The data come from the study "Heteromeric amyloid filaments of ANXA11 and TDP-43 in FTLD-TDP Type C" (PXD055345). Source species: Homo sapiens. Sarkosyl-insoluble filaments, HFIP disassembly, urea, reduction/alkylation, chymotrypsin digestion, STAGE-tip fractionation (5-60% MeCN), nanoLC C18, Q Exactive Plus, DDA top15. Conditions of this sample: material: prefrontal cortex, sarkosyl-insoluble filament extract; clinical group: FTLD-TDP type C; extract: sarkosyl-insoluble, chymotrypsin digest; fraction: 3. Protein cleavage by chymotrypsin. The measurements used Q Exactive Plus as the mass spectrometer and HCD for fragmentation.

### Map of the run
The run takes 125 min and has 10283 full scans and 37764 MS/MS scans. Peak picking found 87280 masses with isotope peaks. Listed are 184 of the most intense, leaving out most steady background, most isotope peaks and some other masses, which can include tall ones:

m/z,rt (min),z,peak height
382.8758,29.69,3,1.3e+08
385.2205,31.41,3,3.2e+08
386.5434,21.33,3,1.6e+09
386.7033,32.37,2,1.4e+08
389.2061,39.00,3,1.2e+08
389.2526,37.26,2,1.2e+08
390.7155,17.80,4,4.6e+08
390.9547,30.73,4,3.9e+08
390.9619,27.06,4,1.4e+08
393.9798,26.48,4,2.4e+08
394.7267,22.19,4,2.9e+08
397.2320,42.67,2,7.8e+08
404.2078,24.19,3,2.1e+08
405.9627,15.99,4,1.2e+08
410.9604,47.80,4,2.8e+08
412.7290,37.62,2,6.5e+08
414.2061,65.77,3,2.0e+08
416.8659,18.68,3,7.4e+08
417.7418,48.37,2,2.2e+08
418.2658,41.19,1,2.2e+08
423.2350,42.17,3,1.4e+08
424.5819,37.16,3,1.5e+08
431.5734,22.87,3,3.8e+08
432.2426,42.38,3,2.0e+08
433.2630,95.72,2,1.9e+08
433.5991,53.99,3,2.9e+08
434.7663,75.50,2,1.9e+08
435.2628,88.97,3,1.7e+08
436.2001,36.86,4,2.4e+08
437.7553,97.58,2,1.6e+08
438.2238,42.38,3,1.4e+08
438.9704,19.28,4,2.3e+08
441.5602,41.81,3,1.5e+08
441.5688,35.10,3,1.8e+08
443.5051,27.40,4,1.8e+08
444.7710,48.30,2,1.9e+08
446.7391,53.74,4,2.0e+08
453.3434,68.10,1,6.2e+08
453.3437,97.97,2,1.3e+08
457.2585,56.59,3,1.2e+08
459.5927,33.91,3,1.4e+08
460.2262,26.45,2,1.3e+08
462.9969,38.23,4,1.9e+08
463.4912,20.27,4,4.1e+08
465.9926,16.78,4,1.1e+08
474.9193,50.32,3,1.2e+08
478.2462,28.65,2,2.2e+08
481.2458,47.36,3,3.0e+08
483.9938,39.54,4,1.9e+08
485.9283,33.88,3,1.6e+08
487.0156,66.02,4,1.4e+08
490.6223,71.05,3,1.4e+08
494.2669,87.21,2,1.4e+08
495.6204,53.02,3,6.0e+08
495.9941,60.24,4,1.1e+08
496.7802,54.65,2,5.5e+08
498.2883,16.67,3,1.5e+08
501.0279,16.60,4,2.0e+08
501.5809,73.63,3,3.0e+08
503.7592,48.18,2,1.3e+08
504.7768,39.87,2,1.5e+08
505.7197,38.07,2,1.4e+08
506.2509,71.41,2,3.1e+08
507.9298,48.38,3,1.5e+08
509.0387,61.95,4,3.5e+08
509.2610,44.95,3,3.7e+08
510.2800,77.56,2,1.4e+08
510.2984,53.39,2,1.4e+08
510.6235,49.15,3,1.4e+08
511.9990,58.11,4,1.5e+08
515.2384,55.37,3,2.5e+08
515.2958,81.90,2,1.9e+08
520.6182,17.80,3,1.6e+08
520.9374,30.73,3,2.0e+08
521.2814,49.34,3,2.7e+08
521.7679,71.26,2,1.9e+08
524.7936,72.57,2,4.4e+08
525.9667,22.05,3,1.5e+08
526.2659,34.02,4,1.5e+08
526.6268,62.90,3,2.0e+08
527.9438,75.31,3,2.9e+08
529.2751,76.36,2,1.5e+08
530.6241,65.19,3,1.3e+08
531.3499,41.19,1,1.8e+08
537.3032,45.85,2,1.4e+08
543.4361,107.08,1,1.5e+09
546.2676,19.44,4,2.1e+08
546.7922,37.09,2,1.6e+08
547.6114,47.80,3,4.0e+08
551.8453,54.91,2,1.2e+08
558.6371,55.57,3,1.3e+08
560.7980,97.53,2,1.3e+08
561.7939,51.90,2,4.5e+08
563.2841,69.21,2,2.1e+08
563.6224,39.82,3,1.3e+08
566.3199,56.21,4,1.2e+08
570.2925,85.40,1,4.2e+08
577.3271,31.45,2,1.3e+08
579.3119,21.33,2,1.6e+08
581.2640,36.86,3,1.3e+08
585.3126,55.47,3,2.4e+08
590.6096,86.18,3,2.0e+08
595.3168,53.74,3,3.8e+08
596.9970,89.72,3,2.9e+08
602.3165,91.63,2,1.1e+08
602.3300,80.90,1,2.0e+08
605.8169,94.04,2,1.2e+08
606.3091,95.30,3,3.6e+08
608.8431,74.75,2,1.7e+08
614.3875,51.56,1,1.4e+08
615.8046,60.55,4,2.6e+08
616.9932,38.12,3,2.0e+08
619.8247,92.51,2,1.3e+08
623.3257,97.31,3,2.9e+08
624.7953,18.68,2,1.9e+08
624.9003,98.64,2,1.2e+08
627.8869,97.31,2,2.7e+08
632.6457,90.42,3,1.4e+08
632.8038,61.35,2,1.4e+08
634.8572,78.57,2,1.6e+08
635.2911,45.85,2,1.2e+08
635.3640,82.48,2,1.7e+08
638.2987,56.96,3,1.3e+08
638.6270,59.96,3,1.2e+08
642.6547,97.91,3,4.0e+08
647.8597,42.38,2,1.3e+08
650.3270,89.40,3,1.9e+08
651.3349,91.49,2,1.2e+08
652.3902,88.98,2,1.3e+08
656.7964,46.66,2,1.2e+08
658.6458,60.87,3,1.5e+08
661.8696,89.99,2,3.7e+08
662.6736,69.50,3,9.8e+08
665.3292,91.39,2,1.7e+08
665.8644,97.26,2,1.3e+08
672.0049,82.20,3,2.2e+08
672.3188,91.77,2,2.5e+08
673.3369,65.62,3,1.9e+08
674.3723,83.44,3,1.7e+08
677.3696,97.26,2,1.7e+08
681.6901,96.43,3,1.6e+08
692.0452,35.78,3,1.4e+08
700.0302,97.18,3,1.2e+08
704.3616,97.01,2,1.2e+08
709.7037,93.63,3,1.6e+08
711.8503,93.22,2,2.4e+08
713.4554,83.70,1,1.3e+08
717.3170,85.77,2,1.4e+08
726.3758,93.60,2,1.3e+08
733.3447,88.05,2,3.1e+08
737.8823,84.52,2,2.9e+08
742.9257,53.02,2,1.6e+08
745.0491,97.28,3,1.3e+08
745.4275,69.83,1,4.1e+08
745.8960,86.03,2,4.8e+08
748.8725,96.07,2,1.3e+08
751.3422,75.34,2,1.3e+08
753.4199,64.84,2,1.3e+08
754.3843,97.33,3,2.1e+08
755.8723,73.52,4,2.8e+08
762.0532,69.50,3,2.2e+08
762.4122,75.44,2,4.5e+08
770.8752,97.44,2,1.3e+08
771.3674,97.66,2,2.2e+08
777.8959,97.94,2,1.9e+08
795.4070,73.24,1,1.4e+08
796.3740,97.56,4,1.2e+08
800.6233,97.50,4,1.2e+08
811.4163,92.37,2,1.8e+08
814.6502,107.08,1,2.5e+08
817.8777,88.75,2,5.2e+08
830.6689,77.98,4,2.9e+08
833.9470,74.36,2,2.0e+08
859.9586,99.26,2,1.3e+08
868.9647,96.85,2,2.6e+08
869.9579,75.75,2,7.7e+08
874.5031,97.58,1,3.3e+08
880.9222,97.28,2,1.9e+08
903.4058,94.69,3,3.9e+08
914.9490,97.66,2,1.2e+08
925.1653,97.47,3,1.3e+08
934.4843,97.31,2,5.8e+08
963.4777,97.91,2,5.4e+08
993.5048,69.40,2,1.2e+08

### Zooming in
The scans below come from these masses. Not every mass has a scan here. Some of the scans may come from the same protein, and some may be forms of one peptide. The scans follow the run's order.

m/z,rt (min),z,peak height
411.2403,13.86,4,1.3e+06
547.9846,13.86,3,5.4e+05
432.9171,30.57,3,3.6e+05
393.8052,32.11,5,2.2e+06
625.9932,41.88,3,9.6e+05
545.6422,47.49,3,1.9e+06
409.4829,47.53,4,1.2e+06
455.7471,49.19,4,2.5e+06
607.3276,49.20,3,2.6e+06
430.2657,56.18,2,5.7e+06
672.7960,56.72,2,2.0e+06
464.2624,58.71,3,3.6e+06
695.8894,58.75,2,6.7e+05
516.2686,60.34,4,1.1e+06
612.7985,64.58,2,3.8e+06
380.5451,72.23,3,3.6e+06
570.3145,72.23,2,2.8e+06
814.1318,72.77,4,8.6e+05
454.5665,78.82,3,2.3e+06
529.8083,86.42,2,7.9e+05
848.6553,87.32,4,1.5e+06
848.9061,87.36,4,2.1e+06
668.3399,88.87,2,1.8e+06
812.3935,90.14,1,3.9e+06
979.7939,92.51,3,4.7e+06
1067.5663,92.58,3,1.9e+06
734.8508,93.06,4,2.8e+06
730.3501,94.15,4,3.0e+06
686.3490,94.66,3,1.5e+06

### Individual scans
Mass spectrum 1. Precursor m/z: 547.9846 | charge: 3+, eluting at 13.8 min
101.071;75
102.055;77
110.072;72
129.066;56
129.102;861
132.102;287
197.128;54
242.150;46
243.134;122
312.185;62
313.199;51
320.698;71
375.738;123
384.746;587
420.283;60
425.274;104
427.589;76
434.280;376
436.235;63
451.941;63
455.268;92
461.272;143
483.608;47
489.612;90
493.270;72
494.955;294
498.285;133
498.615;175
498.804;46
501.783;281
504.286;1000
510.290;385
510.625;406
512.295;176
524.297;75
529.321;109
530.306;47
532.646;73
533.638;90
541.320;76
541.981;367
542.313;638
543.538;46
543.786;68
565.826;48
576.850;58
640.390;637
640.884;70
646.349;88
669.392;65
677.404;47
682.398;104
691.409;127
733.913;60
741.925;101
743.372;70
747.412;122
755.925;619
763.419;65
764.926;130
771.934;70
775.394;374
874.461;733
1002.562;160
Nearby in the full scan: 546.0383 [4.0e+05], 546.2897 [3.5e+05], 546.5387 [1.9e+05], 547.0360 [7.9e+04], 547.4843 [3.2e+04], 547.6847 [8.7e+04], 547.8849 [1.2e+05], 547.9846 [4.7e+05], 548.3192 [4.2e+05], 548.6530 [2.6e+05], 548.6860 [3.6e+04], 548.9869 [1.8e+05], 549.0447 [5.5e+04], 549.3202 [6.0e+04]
Likeliest peptide: VGRAQKKVERQTEL (prob. 99%)
Explained peaks:
- y1+, 132.102
- y5+, 646.349
- y6+, 775.394
- y7+, 874.461
- y8+, 1002.562
- y8++, 501.783
- y9++, 565.826
- y13++, 771.934
- b3+, 313.199
- b5+, 512.295
- b6+, 640.390
- b6++, 320.698
- b7++, 384.746
- b8++, 434.280
- b9++, 498.804
- b10++, 576.850
- b11++, 640.884
- b12++, 691.409
- b13++, 755.925
- y2-H2O+, 243.134
- y8-NH3++, 493.270
- y13-NH3++, 763.419
- b6-NH3++, 312.185
- b7-H2O++, 375.738
- b8-H2O++, 425.274
- b12-H2O++, 682.398
- b13-NH3++, 747.412
- a2+, 129.102
- p-H2O+++, 541.981
- p-NH3+++, 542.313
- Imm-Q, 101.071
- Imm-E, 102.055

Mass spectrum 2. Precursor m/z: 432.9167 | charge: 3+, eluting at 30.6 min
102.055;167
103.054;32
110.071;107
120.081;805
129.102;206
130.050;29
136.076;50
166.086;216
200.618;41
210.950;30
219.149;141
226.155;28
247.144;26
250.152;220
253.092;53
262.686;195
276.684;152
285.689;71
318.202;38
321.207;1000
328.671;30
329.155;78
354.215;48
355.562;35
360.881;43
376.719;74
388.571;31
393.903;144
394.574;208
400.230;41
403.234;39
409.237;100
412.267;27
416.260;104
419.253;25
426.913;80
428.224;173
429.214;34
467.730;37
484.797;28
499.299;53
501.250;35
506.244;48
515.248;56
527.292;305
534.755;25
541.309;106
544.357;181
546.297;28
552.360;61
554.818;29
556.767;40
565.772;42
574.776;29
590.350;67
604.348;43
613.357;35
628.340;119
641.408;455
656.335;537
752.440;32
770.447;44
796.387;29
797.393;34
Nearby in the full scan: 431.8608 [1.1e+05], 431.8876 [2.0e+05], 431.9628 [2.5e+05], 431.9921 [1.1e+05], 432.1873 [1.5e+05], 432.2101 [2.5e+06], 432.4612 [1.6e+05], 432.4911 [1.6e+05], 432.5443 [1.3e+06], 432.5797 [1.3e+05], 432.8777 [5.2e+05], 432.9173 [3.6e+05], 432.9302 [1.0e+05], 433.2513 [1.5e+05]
Likeliest peptide: AERLGEAKPRGL (prob. 90%)
Explained peaks:
- y5++, 285.689
- y6+, 641.408
- y6++, 321.207
- y7+, 770.447
- y11++, 613.357
- y11+++, 409.237
- b5+, 527.292
- b6+, 656.335
- b6++, 328.671
- b10++, 554.818
- y7-H2O+, 752.440
- y7-H2O++, 376.719
- y11-H2O++, 604.348
- b10-NH3++, 546.297
- a5+, 499.299
- a6+, 628.340
- p-H2O+++, 426.913
- Imm-E, 102.055
Further peaks fit a co-eluting peptide: DGRVVEPKRAVA, charge 3, m/z 432.92; its peaks: b3+ 329.155, y4+ 416.260, b4+ 428.224, y5+ 544.357

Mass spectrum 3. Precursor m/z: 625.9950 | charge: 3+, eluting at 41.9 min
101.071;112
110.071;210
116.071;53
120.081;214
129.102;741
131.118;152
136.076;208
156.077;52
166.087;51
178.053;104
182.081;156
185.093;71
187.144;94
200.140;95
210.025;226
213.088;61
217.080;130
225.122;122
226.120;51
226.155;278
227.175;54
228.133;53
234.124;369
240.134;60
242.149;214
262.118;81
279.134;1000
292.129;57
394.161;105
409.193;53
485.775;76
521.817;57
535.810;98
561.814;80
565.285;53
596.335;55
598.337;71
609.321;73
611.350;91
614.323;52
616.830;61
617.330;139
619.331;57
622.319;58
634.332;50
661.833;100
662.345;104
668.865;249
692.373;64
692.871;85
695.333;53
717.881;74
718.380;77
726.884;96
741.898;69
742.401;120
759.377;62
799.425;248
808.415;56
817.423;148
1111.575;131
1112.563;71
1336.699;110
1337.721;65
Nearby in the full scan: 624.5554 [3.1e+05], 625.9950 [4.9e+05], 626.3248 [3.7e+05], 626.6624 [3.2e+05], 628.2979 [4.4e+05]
Likeliest peptide: unassigned

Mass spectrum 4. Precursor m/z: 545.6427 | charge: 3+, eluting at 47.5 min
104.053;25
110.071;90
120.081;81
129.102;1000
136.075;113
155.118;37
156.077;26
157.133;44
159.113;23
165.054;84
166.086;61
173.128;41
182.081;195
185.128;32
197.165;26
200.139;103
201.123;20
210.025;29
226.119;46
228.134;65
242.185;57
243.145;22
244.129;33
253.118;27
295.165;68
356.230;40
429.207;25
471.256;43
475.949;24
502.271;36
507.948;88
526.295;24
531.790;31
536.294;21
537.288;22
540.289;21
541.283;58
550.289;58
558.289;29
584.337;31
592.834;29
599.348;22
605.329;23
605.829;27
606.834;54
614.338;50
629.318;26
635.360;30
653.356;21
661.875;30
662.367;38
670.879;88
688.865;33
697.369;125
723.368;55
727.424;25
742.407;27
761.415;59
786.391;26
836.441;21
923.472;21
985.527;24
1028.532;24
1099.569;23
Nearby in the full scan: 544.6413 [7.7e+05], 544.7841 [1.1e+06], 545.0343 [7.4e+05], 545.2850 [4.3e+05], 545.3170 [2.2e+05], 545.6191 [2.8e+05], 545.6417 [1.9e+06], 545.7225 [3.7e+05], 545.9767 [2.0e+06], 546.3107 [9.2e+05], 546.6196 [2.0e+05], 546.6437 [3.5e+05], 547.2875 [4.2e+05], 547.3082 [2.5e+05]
Likeliest peptide: IKNLDKSIDNKALY (prob. 99%)
Explained peaks:
- y1+, 182.081
- y2+, 295.165
- y6+, 723.368
- y7+, 836.441
- y8+, 923.472
- y9++, 526.295
- y12++, 697.369
- y13++, 761.415
- y13+++, 507.948
- b2+, 242.185
- b3+, 356.230
- b5+, 584.337
- b11++, 635.360
- b12++, 670.879
- b13++, 727.424
- y12-NH3++, 688.865
- b12-H2O++, 661.875
- b12-NH3++, 662.367
- int(DNKA), 429.207
- int(KNLD), 471.256
- Imm-Y, 136.075

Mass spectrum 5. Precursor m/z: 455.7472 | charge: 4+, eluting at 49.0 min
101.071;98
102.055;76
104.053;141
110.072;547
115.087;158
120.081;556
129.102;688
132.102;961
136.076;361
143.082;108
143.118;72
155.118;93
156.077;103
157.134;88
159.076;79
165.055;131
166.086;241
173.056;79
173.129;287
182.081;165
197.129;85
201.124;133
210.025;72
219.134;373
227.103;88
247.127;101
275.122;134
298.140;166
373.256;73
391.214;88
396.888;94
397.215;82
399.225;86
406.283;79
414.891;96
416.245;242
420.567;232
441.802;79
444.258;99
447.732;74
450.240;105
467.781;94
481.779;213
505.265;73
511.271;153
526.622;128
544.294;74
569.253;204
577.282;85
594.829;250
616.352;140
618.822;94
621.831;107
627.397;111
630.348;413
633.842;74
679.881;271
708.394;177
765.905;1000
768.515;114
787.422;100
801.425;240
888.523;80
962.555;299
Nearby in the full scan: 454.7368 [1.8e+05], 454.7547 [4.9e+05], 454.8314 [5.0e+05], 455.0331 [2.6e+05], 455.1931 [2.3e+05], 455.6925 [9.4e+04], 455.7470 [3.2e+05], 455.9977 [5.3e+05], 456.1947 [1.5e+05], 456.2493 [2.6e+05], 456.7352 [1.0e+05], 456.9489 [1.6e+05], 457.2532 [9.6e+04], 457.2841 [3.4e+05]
Likeliest peptide: KGRVSVPTHPEAVGDASL (prob. 99%)
Explained peaks:
- y1+, 132.102
- y2+, 219.134
- b6+, 627.397
- b9+, 962.555
- b9++, 481.779
- b11++, 594.829
- b11+++, 396.888
- b12++, 630.348
- b12+++, 420.567
- b13++, 679.881
- b14++, 708.394
- b15++, 765.905
- b16++, 801.425
- y2-H2O+, 201.124
- b12-NH3++, 621.831
- int(AS), 159.076
- int(GD), 173.056
- int(VP), 197.129
- int(PE), 227.103
- int(PEA), 298.140
- Imm-E, 102.055
- Imm-H, 110.072

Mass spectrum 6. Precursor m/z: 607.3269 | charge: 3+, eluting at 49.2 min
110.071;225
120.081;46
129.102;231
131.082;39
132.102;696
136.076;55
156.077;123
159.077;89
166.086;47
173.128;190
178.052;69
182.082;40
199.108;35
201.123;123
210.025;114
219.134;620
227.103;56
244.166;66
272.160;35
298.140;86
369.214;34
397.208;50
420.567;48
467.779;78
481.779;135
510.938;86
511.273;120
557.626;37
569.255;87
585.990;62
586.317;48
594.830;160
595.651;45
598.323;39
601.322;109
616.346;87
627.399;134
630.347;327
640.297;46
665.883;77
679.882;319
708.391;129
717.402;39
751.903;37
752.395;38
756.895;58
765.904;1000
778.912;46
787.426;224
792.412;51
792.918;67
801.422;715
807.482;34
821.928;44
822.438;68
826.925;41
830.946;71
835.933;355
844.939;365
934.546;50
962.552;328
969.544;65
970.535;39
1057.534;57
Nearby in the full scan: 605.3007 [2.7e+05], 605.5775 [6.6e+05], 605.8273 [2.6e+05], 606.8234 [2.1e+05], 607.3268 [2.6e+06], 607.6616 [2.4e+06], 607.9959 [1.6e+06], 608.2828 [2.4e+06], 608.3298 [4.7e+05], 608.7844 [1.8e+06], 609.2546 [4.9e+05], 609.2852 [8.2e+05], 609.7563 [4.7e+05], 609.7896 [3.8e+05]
The same neutral mass as scan 5, at another charge and at about the same time. Recurring here: that scan's b11++, b12++, b13++, b14++, b15++, b16++, y1+ and y2+.
Likeliest peptide: KGRVSVPTHPEAVGDASL (prob. 99%)
Explained peaks:
- y1+, 132.102
- y2+, 219.134
- b6+, 627.399
- b9+, 962.552
- b9++, 481.779
- b11++, 594.830
- b12++, 630.347
- b13++, 679.882
- b14++, 708.391
- b15++, 765.904
- b16++, 801.422
- b17++, 844.939
- y2-H2O+, 201.123
- y3-H2O+, 272.160
- b8-H2O+, 807.482
- b11-NH3++, 586.317
- b15-H2O++, 756.895
- b16-H2O++, 792.412
- b17-H2O++, 835.933
- p-H2O+++, 601.322
- int(AS-CO), 131.082
- int(AS), 159.077
- int(PT), 199.108
- int(PE), 227.103
- int(PEA), 298.140
- int(PEAV), 397.208
- int(PEAVGD), 569.255
- Imm-H, 110.071
- b16-H2O++ isotope, 792.918

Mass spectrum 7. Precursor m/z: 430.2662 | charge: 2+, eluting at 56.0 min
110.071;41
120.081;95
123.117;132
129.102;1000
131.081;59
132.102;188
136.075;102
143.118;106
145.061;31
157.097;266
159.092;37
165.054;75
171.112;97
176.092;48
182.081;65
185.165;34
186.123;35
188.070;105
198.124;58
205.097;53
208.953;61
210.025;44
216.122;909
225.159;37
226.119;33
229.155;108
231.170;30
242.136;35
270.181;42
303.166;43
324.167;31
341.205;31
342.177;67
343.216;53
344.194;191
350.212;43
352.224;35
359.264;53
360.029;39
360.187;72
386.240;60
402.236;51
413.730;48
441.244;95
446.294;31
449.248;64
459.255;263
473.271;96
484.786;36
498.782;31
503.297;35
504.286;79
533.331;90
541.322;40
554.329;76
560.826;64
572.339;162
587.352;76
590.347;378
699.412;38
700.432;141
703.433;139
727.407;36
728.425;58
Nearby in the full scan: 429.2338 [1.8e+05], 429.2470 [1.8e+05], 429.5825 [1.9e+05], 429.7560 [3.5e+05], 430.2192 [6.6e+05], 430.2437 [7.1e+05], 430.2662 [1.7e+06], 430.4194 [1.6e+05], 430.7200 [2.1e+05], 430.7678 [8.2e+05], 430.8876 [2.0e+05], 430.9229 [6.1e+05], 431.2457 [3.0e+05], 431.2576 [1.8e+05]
Likeliest peptide: GVLGSSKVL (prob. 99%)
Explained peaks:
- y1+, 132.102
- y2+, 231.170
- y3+, 359.264
- y4+, 446.294
- y5+, 533.331
- y6+, 590.347
- y7+, 703.433
- y7++, 352.224
- b2+, 157.097
- b3+, 270.181
- b8+, 728.425
- y6-H2O+, 572.339
- y7-H2O++, 343.216
- a2+, 129.102
- a8+, 700.432
- int(SSK), 303.166
- int(GSSK), 360.187
- int(SSKV), 402.236

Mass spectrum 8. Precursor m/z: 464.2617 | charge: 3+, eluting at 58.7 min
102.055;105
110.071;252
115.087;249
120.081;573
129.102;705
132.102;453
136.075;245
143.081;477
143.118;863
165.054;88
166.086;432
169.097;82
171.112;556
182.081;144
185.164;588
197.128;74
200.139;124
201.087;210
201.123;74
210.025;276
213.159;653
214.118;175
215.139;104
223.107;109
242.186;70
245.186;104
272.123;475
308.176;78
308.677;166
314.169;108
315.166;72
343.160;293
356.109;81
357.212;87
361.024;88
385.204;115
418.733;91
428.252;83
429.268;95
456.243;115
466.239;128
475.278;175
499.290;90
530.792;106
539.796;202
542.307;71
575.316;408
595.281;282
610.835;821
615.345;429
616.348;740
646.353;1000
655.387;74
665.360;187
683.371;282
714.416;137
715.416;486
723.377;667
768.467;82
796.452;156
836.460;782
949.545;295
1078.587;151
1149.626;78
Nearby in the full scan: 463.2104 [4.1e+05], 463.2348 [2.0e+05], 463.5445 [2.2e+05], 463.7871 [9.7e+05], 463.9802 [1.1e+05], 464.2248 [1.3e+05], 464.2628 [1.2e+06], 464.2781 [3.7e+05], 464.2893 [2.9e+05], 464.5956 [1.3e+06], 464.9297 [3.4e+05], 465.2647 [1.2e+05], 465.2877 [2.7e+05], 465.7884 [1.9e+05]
Likeliest peptide: VAAAEILKERGAY (prob. 99%)
Explained peaks:
- y1+, 182.081
- y4+, 466.239
- y5+, 595.281
- y6+, 723.377
- y7+, 836.460
- y7++, 418.733
- y8+, 949.545
- y8++, 475.278
- y9+, 1078.587
- y9++, 539.796
- y10+, 1149.626
- y10++, 575.316
- y11++, 610.835
- y12++, 646.353
- b2+, 171.112
- y9-H2O++, 530.792
- a2+, 143.118
- int(AAA), 214.118
- int(AAE), 272.123
- int(AEI), 314.169
- int(AAAE), 343.160
- int(AAEI), 385.204
- Imm-E, 102.055
- Imm-Y, 136.075

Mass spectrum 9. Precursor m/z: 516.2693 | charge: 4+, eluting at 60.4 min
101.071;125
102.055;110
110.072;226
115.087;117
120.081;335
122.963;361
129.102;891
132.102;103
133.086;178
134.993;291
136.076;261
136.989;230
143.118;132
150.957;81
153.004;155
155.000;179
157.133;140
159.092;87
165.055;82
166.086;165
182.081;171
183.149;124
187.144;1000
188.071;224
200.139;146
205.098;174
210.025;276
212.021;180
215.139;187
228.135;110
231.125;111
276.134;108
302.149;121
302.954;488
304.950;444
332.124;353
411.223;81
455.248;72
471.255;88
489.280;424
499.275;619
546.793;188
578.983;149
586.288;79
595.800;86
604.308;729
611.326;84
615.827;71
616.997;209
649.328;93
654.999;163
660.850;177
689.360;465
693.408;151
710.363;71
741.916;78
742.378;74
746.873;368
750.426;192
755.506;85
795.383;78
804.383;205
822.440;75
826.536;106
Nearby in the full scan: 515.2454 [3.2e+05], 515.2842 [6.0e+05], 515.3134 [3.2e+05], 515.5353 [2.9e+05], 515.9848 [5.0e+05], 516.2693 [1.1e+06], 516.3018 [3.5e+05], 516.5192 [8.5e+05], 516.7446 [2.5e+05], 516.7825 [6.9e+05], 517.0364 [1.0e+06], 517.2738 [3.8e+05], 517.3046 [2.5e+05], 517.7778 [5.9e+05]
Likeliest peptide: VKNLDDGIDDERLRKEF (prob. 99%)
Explained peaks:
- y1+, 166.086
- y7++, 489.280
- y8++, 546.793
- y9++, 604.308
- y10++, 660.850
- y11++, 689.360
- y12++, 746.873
- y13++, 804.383
- y16+++, 654.999
- b7+, 742.378
- y9-NH3++, 595.800
- y13-H2O++, 795.383
- int(KNLD), 471.255
- Imm-E, 102.055
- Imm-F, 120.081

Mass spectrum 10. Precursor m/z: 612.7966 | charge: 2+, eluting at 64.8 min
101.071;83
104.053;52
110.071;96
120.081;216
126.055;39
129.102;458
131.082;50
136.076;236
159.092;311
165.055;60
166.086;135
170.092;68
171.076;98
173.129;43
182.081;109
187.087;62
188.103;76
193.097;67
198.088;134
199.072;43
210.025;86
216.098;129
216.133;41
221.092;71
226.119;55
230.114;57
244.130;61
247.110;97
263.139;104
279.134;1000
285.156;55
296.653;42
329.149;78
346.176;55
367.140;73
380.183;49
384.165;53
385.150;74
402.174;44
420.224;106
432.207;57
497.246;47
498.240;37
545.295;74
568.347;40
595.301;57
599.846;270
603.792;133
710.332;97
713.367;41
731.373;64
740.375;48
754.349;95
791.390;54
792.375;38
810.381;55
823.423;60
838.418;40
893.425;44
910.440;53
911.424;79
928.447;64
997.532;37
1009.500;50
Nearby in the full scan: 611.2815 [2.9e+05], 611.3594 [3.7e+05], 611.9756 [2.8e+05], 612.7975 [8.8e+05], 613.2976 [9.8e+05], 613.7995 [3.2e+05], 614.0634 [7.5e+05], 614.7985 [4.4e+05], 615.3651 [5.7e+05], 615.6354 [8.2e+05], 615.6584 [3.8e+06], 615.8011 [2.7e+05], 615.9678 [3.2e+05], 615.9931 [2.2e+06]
Likeliest peptide: QSWLDKSTPY (prob. 99%)
Explained peaks:
- y1+, 182.081
- y2+, 279.134
- y3+, 380.183
- y5+, 595.301
- y6+, 710.332
- y7+, 823.423
- y8+, 1009.500
- b2+, 216.098
- b3+, 402.174
- b2-H2O+, 198.088
- b2-NH3+, 199.072
- b3-H2O+, 384.165
- b3-NH3+, 385.150
- b4-H2O+, 497.246
- b4-NH3+, 498.240
- b6-H2O+, 740.375
- b8-H2O+, 928.447
- a1+, 101.071
- a2+, 188.103
- p-H2O++, 603.792
- int(KS), 216.133
- int(DK), 244.130
- int(DKST), 432.207
- Imm-Y, 136.076
- Imm-W, 159.092

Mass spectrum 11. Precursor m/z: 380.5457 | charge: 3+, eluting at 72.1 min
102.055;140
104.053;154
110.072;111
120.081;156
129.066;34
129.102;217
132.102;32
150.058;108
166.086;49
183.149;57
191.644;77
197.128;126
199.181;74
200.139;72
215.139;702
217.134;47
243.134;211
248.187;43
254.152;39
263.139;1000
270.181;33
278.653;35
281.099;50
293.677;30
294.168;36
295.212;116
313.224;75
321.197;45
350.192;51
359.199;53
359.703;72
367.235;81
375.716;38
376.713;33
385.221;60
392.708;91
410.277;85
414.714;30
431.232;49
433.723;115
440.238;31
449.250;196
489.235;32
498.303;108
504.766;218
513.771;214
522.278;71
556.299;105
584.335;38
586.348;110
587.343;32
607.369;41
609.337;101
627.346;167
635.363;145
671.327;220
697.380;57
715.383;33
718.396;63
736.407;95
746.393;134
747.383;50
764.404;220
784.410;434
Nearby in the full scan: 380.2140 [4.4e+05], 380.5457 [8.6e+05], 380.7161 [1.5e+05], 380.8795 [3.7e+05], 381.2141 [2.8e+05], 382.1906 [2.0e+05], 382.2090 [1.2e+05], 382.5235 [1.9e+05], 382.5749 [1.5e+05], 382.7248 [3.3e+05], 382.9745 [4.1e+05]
Likeliest peptide: IEILDRHPF (prob. 90%); EILDRHPFL (prob. 10%)
The evidence is split between these peptides.
Explained peaks, assuming the first:
- y1+, 166.086
- y2+, 263.139
- y4+, 556.299
- y4++, 278.653
- y5+, 671.327
- y6+, 784.410
- y6++, 392.708
- y7++, 449.250
- y8++, 513.771
- b2+, 243.134
- y8-H2O++, 504.766
- a2+, 215.139
- int(RH), 294.168
- int(LDR), 385.221
- int(ILDR), 498.303
- int(LDRH), 522.278
- Imm-E, 102.055
- Imm-H, 110.072
- Imm-F, 120.081

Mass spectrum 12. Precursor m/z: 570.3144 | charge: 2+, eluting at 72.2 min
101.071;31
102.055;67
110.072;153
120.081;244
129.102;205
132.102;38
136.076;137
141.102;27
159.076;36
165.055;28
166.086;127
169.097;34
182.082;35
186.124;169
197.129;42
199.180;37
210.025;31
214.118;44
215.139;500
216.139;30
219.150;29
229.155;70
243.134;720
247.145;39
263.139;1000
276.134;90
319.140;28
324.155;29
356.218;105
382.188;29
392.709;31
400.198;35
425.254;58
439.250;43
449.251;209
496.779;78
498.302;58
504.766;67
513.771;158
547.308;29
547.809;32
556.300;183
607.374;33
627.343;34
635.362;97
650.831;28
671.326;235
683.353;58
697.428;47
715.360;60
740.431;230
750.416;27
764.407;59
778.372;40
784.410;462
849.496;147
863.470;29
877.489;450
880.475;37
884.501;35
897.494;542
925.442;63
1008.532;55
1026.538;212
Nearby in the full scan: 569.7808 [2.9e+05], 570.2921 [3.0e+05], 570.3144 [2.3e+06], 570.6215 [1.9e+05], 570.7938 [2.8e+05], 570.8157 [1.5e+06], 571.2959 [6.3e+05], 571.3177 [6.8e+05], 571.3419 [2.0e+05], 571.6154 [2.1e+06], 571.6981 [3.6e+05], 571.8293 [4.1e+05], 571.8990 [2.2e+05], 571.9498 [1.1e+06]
Same neutral mass as scan 11, in a different charge state and at about the same time. Shared peaks include scan 11's y1+, y2+, y4+, y5+, y6+, y6++, y7++ and y8++.
Likeliest peptide: IEILDRHPF (prob. 99%)
Explained peaks:
- y1+, 166.086
- y2+, 263.139
- y3+, 400.198
- y4+, 556.300
- y5+, 671.326
- y6+, 784.410
- y6++, 392.709
- y7+, 897.494
- y7++, 449.251
- y8+, 1026.538
- y8++, 513.771
- b2+, 243.134
- b3+, 356.218
- b6+, 740.431
- b7+, 877.489
- b7++, 439.250
- y3-H2O+, 382.188
- y7-NH3+, 880.475
- y8-H2O+, 1008.532
- y8-H2O++, 504.766
- a2+, 215.139
- a7+, 849.496
- int(ILDR), 498.302
- Imm-E, 102.055
- Imm-H, 110.072
- Imm-F, 120.081

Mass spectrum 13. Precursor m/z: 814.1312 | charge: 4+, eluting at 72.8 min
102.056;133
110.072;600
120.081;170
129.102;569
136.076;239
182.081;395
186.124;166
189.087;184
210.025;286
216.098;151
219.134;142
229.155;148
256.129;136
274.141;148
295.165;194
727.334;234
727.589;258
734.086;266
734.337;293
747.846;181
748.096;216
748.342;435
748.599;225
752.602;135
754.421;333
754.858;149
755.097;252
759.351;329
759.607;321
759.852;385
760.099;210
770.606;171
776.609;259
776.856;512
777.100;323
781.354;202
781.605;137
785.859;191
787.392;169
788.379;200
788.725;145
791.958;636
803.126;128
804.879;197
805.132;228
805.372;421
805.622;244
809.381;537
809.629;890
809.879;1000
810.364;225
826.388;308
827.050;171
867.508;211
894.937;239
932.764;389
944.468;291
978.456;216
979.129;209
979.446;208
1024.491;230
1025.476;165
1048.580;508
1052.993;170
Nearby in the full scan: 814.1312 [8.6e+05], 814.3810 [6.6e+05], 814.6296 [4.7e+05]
Likeliest peptide: SSVINAIDSRRMQDTNVC(+57.02)GKEDFGDHTSL isolated at M+1 (prob. 90%)
Explained peaks:
- y2+, 219.134
- b3+, 274.141
- b14++, 787.392
- b16++, 894.937
- b17++, 944.468
- b18++, 1024.491
- b19++, 1052.993
- b22+++, 826.388
- b25+++, 932.764
- b26+++, 978.456
- b3-H2O+, 256.129
- p-H2O++++, 809.381
- p-NH3++++, 809.629
- Imm-E, 102.056
- Imm-H, 110.072
- Imm-F, 120.081
- p-NH3++++ isotope, 809.879

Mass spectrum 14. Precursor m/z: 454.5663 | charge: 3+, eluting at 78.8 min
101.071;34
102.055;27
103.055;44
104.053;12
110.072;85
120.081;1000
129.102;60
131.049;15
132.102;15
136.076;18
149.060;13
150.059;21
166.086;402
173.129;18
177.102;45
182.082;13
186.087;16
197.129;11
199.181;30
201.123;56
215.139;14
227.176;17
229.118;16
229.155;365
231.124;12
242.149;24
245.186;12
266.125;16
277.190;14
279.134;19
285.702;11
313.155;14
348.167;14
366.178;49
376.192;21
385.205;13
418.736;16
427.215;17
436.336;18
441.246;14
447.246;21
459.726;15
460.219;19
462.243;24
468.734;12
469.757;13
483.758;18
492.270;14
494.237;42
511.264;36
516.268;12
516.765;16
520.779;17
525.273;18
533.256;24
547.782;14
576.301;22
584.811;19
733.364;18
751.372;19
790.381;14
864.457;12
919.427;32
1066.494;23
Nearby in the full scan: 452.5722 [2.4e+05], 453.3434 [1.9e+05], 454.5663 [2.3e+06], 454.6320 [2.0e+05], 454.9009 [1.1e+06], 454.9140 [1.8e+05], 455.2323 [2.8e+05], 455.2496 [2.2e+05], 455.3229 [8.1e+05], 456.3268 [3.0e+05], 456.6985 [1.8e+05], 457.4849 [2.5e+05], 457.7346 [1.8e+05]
Likeliest peptide: DLHQKEIQGFF (prob. 99%)
Explained peaks:
- y1+, 166.086
- y2+, 313.155
- b2+, 229.118
- b3+, 366.178
- b4+, 494.237
- b6+, 751.372
- b6++, 376.192
- b7+, 864.457
- b9++, 525.273
- b3-H2O+, 348.167
- b6-H2O+, 733.364
- b9-H2O++, 516.268
- a2+, 201.123
- int(QG), 186.087
- int(IQ), 242.149
- int(HQ), 266.125
- Imm-Q, 101.071
- Imm-E, 102.055
- Imm-H, 110.072
- Imm-F, 120.081

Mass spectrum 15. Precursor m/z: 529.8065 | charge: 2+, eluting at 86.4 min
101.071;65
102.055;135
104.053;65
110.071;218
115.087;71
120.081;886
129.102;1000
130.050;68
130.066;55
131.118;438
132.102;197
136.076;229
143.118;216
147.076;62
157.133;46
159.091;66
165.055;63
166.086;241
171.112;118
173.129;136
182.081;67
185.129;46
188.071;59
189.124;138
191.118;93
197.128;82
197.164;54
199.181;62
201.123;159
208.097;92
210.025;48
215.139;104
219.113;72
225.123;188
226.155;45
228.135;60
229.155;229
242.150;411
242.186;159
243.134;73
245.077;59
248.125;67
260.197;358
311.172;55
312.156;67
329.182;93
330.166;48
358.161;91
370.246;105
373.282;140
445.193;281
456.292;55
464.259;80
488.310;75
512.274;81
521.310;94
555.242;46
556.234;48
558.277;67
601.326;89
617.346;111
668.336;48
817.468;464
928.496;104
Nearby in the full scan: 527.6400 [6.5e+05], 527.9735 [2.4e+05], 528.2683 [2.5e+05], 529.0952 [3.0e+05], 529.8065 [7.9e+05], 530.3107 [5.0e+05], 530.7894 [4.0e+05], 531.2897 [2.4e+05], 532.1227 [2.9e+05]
Likeliest peptide: LQSIEDIKL (prob. 99%)
Explained peaks:
- y1+, 132.102
- y2+, 260.197
- y3+, 373.282
- y4+, 488.310
- y5+, 617.346
- y7+, 817.468
- b2+, 242.150
- b3+, 329.182
- b8++, 464.259
- y2-H2O+, 242.186
- y8-NH3+, 928.496
- b2-NH3+, 225.123
- b3-H2O+, 311.172
- b3-NH3+, 312.156
- int(SIE), 330.166
- int(IED), 358.161
- int(SIED), 445.193
- Imm-Q, 101.071
- Imm-E, 102.055

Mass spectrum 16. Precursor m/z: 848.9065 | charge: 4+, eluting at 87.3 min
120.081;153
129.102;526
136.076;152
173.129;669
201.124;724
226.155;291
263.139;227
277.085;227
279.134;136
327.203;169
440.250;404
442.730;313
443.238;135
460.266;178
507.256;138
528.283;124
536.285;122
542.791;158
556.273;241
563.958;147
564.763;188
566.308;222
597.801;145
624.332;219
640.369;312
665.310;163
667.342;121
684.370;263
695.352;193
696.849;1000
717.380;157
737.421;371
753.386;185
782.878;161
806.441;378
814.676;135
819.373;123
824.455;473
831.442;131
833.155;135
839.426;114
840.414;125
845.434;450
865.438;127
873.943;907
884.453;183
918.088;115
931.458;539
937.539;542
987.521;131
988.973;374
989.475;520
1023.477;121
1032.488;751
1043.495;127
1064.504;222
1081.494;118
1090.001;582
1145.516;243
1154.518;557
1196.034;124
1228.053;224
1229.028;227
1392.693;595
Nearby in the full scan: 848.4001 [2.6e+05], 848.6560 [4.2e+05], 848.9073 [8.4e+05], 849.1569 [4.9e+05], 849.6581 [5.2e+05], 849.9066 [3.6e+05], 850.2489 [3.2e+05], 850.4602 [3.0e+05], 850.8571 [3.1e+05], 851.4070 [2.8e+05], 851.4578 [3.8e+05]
Likeliest peptide: LSPKVDPSLM(+15.99)EDSDDGPSLPTKQNEEFRPF isolated at M+1 (prob. 99%)
Explained peaks:
- y2+, 263.139
- y4+, 566.308
- y5+, 695.352
- y9++, 597.801
- y11+, 1392.693
- y11++, 696.849
- y12++, 753.386
- y14++, 845.434
- y14+++, 563.958
- y15++, 873.943
- y16++, 931.458
- y17++, 988.973
- y18++, 1032.488
- y19++, 1090.001
- y20++, 1154.518
- y21++, 1228.053
- y24+++, 918.088
- y28+++, 1064.504
- b2+, 201.124
- b6+, 640.369
- b7+, 737.421
- b8+, 824.455
- b9+, 937.539
- b10++, 542.791
- y15-NH3++, 865.438
- y18-H2O++, 1023.477
- y19-NH3++, 1081.494
- y20-H2O++, 1145.516
- y21-CH4SO++, 1196.034
- b8-H2O+, 806.441
- b9-H2O++, 460.266
- a2+, 173.129
- int(PK), 226.155
- int(M(+15.99)E), 277.085
- int(PTK), 327.203
- int(PKVD), 440.250
- int(PKVDPS), 624.332
- Imm-F, 120.081
- y17++ isotope, 989.475

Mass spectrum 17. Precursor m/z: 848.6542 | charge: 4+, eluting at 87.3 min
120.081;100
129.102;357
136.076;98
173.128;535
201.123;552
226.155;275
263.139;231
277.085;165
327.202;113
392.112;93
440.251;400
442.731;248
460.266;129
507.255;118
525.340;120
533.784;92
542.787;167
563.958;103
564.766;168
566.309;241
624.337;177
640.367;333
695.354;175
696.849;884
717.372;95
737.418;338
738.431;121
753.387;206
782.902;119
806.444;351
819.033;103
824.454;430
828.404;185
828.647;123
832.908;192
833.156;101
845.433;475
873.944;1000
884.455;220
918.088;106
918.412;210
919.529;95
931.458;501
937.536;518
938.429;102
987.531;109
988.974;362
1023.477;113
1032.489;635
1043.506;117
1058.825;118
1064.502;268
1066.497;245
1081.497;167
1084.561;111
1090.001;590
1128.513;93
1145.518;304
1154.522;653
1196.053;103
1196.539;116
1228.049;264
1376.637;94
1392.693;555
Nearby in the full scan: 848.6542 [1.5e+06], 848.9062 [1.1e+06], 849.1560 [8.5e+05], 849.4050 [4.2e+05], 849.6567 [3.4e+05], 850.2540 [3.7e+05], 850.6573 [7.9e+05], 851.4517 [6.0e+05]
Likeliest peptide: LSPKVDPSLM(+15.99)EDSDDGPSLPTKQNEEFRPF (prob. 99%)
Explained peaks:
- y2+, 263.139
- y4+, 566.309
- y5+, 695.354
- y7+, 938.429
- y8+, 1066.497
- y11+, 1392.693
- y11++, 696.849
- y12++, 753.387
- y14++, 845.433
- y14+++, 563.958
- y15++, 873.944
- y16++, 931.458
- y17++, 988.974
- y18++, 1032.489
- y19++, 1090.001
- y20++, 1154.522
- y21++, 1228.049
- y21+++, 819.033
- y24++, 1376.637
- y24+++, 918.088
- y28+++, 1064.502
- b2+, 201.123
- b5+, 525.340
- b6+, 640.367
- b7+, 737.418
- b8+, 824.454
- b9+, 937.536
- b10++, 542.787
- y18-H2O++, 1023.477
- y19-NH3++, 1081.497
- y20-H2O++, 1145.518
- b8-H2O+, 806.444
- b9-H2O+, 919.529
- b9-H2O++, 460.266
- b10-H2O++, 533.784
- a2+, 173.128
- int(PK), 226.155
- int(M(+15.99)E), 277.085
- int(PTK), 327.202
- int(M(+15.99)ED), 392.112
- int(PKVD), 440.251
- int(PKVDPS), 624.337
- Imm-F, 120.081

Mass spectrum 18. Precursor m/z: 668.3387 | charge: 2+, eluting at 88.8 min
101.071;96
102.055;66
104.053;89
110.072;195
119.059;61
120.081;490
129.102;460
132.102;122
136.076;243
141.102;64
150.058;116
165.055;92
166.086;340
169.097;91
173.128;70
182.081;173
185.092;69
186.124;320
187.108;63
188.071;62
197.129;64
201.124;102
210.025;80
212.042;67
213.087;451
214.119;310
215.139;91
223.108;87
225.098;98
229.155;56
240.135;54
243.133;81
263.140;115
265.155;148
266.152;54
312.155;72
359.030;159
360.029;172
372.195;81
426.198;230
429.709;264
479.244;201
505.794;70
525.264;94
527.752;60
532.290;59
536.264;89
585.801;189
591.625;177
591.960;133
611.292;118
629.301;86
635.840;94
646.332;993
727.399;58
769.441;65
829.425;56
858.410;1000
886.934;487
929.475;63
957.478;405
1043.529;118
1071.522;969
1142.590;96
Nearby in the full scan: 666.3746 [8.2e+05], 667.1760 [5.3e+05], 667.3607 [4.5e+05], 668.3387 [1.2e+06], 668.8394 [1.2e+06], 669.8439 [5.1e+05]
Likeliest peptide: unknown

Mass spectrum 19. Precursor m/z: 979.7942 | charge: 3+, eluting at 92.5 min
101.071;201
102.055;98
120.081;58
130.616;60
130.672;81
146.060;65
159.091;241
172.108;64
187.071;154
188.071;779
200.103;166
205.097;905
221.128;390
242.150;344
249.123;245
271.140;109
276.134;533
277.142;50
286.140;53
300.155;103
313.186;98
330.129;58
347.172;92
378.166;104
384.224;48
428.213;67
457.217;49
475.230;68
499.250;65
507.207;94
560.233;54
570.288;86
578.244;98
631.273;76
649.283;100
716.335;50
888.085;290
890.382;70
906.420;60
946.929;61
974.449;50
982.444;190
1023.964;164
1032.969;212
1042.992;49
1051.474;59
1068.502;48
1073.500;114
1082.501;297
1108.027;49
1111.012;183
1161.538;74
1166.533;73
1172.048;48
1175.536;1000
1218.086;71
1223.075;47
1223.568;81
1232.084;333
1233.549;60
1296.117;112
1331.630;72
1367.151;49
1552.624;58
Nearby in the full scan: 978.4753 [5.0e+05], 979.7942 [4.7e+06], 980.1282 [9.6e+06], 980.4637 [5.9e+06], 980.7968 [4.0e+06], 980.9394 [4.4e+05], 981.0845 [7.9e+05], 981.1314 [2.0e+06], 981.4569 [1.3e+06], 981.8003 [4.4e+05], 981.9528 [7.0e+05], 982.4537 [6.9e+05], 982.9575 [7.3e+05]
Likeliest peptide: TFEEAAKEC(+57.02)ENQDARLATVGELQAAW (prob. 99%)
Explained peaks:
- y1+, 205.097
- y2+, 276.134
- y3+, 347.172
- y4+, 475.230
- b2+, 249.123
- b3+, 378.166
- b4+, 507.207
- b5+, 578.244
- b6+, 649.283
- b8+, 906.420
- b13+, 1552.624
- b15++, 890.382
- b16++, 946.929
- b17++, 982.444
- b18++, 1032.969
- b19++, 1082.501
- b20++, 1111.012
- b21++, 1175.536
- b22++, 1232.084
- b23++, 1296.117
- b24++, 1331.630
- b25++, 1367.151
- y4-H2O+, 457.217
- y21-NH3++, 1172.048
- b5-H2O+, 560.233
- b6-H2O+, 631.273
- b18-H2O++, 1023.964
- b19-H2O++, 1073.500
- b21-H2O++, 1166.533
- b22-H2O++, 1223.075
- b22-NH3++, 1223.568
- a2+, 221.128
- int(QA-CO), 172.108
- int(DA), 187.071
- int(QA), 200.103
- int(LQ), 242.150
- int(QAA), 271.140
- int(VGE), 286.140
- int(GEL), 300.155
- int(LQA), 313.186
- int(EEA), 330.129
- int(LQAA), 384.224
- int(GELQ), 428.213
- Imm-Q, 101.071
- Imm-E, 102.055
- Imm-F, 120.081
- Imm-W, 159.091

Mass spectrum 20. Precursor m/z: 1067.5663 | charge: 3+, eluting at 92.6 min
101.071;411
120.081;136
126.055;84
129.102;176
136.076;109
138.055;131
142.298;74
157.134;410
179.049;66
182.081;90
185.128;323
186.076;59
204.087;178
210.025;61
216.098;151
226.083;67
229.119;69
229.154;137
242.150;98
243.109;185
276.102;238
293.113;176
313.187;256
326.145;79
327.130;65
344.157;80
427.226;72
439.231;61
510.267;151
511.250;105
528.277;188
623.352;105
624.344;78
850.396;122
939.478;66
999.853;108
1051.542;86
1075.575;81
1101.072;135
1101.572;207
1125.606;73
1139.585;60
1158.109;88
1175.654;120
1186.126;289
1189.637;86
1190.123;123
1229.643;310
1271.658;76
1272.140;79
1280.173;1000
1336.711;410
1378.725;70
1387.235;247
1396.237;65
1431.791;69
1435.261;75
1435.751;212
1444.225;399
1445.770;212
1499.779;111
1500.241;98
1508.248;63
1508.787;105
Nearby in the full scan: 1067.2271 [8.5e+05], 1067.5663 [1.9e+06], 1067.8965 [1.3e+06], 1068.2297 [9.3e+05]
Likeliest peptide: ALQNTITSGIVSSAQRPARDLGLPQTNVEY isolated at M+1 (prob. 90%)
Explained peaks:
- y1+, 182.081
- y7+, 850.396
- y19++, 1051.542
- y20++, 1101.072
- y22++, 1186.126
- y23++, 1229.643
- y24++, 1280.173
- y25++, 1336.711
- y26++, 1387.235
- b2+, 185.128
- b3+, 313.187
- b4+, 427.226
- b5+, 528.277
- b23++, 1175.654
- y2-H2O+, 293.113
- y24-NH3++, 1271.658
- y26-NH3++, 1378.725
- y27-H2O++, 1435.261
- y27-NH3++, 1435.751
- y28-NH3++, 1499.779
- b5-H2O+, 510.267
- b5-NH3+, 511.250
- b6-H2O+, 623.352
- b6-NH3+, 624.344
- a2+, 157.134
- int(NT), 216.098
- int(DL), 229.119
- int(LQ), 242.150
- int(QN), 243.109
- int(QNT-H2O), 326.145
- int(QNT), 344.157
- Imm-Q, 101.071
- Imm-Y, 136.076
- y20++ isotope, 1101.572

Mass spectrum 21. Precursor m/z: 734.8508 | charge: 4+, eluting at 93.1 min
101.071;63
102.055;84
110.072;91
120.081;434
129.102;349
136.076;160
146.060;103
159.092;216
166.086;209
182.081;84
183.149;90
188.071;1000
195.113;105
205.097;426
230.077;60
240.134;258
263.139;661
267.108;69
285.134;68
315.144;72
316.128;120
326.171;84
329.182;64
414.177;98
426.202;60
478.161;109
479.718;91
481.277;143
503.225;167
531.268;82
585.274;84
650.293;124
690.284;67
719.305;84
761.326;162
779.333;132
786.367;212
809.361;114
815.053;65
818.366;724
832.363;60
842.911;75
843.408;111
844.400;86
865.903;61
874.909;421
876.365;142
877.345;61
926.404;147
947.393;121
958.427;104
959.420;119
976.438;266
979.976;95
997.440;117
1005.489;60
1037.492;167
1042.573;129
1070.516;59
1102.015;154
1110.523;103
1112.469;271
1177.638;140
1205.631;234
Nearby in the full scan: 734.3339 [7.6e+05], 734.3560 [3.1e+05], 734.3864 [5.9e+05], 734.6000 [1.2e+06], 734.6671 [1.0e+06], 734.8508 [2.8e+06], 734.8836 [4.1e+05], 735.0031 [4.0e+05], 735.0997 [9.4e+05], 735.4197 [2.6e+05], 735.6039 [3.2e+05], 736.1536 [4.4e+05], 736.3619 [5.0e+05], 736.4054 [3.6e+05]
Likeliest peptide: EADM(+15.99)C(+57.02)VRRFPLEDIPLDEKEAAQW isolated at M+2 (prob. 90%)
Explained peaks:
- y1+, 205.097
- y8+, 976.438
- b13++, 818.366
- b14++, 874.909
- b16++, 979.976
- b17++, 1037.492
- b18++, 1102.015
- b21+++, 844.400
- y2-H2O+, 315.144
- y2-NH3+, 316.128
- y8-H2O+, 958.427
- y8-H2O++, 479.718
- y10-NH3++, 585.274
- b13-H2O++, 809.361
- b14-H2O++, 865.903
- a1+, 102.055
- int(DIP), 326.171
- int(KEA), 329.182
- Imm-Q, 101.071
- Imm-F, 120.081
- Imm-W, 159.092

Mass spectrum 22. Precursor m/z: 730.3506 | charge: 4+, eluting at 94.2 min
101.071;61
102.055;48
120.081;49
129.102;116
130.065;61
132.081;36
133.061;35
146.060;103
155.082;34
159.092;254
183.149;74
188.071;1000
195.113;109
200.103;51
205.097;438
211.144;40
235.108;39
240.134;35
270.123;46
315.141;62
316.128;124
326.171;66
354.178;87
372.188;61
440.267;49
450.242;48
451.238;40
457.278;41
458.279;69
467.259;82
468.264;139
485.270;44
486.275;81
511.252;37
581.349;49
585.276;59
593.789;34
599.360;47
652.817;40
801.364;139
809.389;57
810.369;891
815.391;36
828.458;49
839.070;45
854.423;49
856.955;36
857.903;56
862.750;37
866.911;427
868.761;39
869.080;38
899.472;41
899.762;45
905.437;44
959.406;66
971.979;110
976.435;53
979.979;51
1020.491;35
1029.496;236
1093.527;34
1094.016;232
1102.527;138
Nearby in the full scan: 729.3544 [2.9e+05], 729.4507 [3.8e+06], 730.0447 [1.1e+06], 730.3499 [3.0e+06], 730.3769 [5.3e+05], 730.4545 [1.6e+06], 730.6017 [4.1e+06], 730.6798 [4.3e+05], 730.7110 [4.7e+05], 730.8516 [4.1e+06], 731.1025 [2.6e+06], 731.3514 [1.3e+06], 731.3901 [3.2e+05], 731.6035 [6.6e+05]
Likeliest peptide: EADMC(+57.02)VRRFPLEDIPLDEKEAAQW (prob. 90%)
Explained peaks:
- y1+, 205.097
- y8+, 976.435
- y10++, 593.789
- b13++, 810.369
- b14++, 866.911
- b16++, 971.979
- b17++, 1029.496
- b18++, 1094.016
- b20+++, 815.391
- b21+++, 839.070
- b22+++, 862.750
- b23+++, 905.437
- y2-NH3+, 316.128
- y8-NH3+, 959.406
- y10-NH3++, 585.276
- b13-H2O++, 801.364
- b14-H2O++, 857.903
- b17-H2O++, 1020.491
- a1+, 102.055
- int(PL-CO), 183.149
- int(AQ), 200.103
- int(PL), 211.144
- int(DIP), 326.171
- Imm-Q, 101.071
- Imm-F, 120.081
- Imm-W, 159.092

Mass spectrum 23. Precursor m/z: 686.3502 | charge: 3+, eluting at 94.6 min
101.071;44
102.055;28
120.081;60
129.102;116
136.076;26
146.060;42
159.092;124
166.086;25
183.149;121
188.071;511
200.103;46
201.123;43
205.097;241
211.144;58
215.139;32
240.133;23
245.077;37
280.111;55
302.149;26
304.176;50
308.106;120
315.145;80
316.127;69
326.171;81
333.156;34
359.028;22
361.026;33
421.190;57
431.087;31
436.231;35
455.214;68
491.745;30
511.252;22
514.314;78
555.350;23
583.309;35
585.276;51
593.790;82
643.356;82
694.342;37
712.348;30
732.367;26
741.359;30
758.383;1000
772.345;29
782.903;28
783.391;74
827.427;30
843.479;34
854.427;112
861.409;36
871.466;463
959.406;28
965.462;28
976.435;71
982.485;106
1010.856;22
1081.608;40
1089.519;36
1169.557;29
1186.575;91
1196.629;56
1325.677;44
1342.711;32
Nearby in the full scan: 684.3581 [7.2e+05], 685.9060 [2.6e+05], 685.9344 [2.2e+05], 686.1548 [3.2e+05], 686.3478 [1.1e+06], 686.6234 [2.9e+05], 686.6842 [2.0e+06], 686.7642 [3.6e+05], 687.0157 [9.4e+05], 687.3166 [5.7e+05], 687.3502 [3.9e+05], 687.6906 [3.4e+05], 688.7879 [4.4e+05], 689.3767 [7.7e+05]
Relative to scan 22, this peptide measures about 861.34 Da lighter. The peaks in common include that scan's y1+, y8+ and y10++.
Likeliest peptide: RFPLEDIPLDEKEAAQW (prob. 99%)
Explained peaks:
- y1+, 205.097
- y2+, 333.156
- y6+, 732.367
- y7+, 861.409
- y8+, 976.435
- y9+, 1089.519
- y10+, 1186.575
- y10++, 593.790
- b2+, 304.176
- b4+, 514.314
- b5+, 643.356
- b6+, 758.383
- b7+, 871.466
- b9+, 1081.608
- b10+, 1196.629
- b11+, 1325.677
- b14++, 827.427
- y2-H2O+, 315.145
- y2-NH3+, 316.127
- y8-NH3+, 959.406
- y10-NH3+, 1169.557
- y10-NH3++, 585.276
- b6-NH3+, 741.359
- b13-H2O++, 782.903
- b13-NH3++, 783.391
- int(PL-CO), 183.149
- int(AQ), 200.103
- int(PL), 211.144
- int(ED), 245.077
- int(DIP), 326.171
- int(PLED), 455.214
- int(PLDEK), 583.309
- int(PLDEKE), 712.348
- Imm-Q, 101.071
- Imm-E, 102.055
- Imm-F, 120.081
- Imm-W, 159.092

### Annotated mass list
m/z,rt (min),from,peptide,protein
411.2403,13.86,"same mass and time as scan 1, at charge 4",VGRAQKKVERQTEL,PABPC1 (or a close relative)
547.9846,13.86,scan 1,VGRAQKKVERQTEL,PABPC1 (or a close relative)
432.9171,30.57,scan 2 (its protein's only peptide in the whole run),AERLGEAKPRGL,RNF38 (rests on one peptide)
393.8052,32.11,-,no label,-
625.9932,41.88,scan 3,no label,-
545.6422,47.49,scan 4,IKNLDKSIDNKALY,PABPC1 (or a close relative)
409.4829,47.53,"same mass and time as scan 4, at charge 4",IKNLDKSIDNKALY,PABPC1 (or a close relative)
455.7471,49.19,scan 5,KGRVSVPTHPEAVGDASL,VCAN
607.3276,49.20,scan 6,KGRVSVPTHPEAVGDASL,VCAN
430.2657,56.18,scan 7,GVLGSSKVL,AGPAT3
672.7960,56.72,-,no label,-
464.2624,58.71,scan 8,VAAAEILKERGAY,PRPSAP1
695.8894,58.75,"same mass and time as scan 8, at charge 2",VAAAEILKERGAY,PRPSAP1
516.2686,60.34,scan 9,VKNLDDGIDDERLRKEF,PABPC1
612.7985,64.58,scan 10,QSWLDKSTPY,RER1
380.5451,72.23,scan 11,IEILDRHPF,HTRA2
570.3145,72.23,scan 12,IEILDRHPF,HTRA2
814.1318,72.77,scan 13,SSVINAIDSRRMQDTNVC(+57.02)GKEDFGDHTSL isolated at M+1,RB1CC1
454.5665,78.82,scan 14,DLHQKEIQGFF,PRPSAP1 (or a close relative)
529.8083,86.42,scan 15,LQSIEDIKL,RB1CC1
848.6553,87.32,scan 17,LSPKVDPSLM(+15.99)EDSDDGPSLPTKQNEEFRPF,RER1
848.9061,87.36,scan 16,LSPKVDPSLM(+15.99)EDSDDGPSLPTKQNEEFRPF isolated at M+1,RER1
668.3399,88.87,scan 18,no label,-
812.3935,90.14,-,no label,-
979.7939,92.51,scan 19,TFEEAAKEC(+57.02)ENQDARLATVGELQAAW,VCAN
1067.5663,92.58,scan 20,ALQNTITSGIVSSAQRPARDLGLPQTNVEY isolated at M+1,HTRA2
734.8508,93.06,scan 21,EADM(+15.99)C(+57.02)VRRFPLEDIPLDEKEAAQW isolated at M+2,AGPAT3
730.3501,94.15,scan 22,EADMC(+57.02)VRRFPLEDIPLDEKEAAQW,AGPAT3
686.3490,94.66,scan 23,RFPLEDIPLDEKEAAQW,AGPAT3

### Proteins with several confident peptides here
- Scans 1, 4 and 9: 3 peptides of Polyadenylate-binding protein 1 (PABPC1, P11940). These scans cover residues 103-116, 263-276 and 298-314 of its 636 residues. 2 of the peptides could also come from a close relative.
- Scans 5, 6 and 19: 2 peptides of Versican core protein (VCAN, P13611). These scans cover residues 98-115 and 262-287 of its 3396 residues.
- Scans 7, 21, 22 and 23: 3 peptides of 1-acyl-sn-glycerol-3-phosphate acyltransferase gamma (AGPAT3, Q9NRZ7). These scans cover residues 113-121 and 250-273 of its 376 residues.
- Scans 8 and 14: 2 peptides of Phosphoribosyl pyrophosphate synthase-associated protein 1 (PRPSAP1, Q14558). These scans cover residues 134-144 and 266-278 of its 356 residues. 1 of the peptides could also come from a close relative.
- Scans 10, 16 and 17: 2 peptides of Protein RER1 (RER1, O15258). These scans cover residues 30-39 and 83-112 of its 196 residues.
- Scans 11, 12 and 20: 2 peptides of Serine protease HTRA2, mitochondrial (HTRA2, O43464). These scans cover residues 164-172 and 265-294 of its 458 residues.
- Scans 13 and 15: 2 peptides of RB1-inducible coiled-coil protein 1 (RB1CC1, Q8TDY2). These scans cover residues 179-187 and 766-794 of its 1594 residues.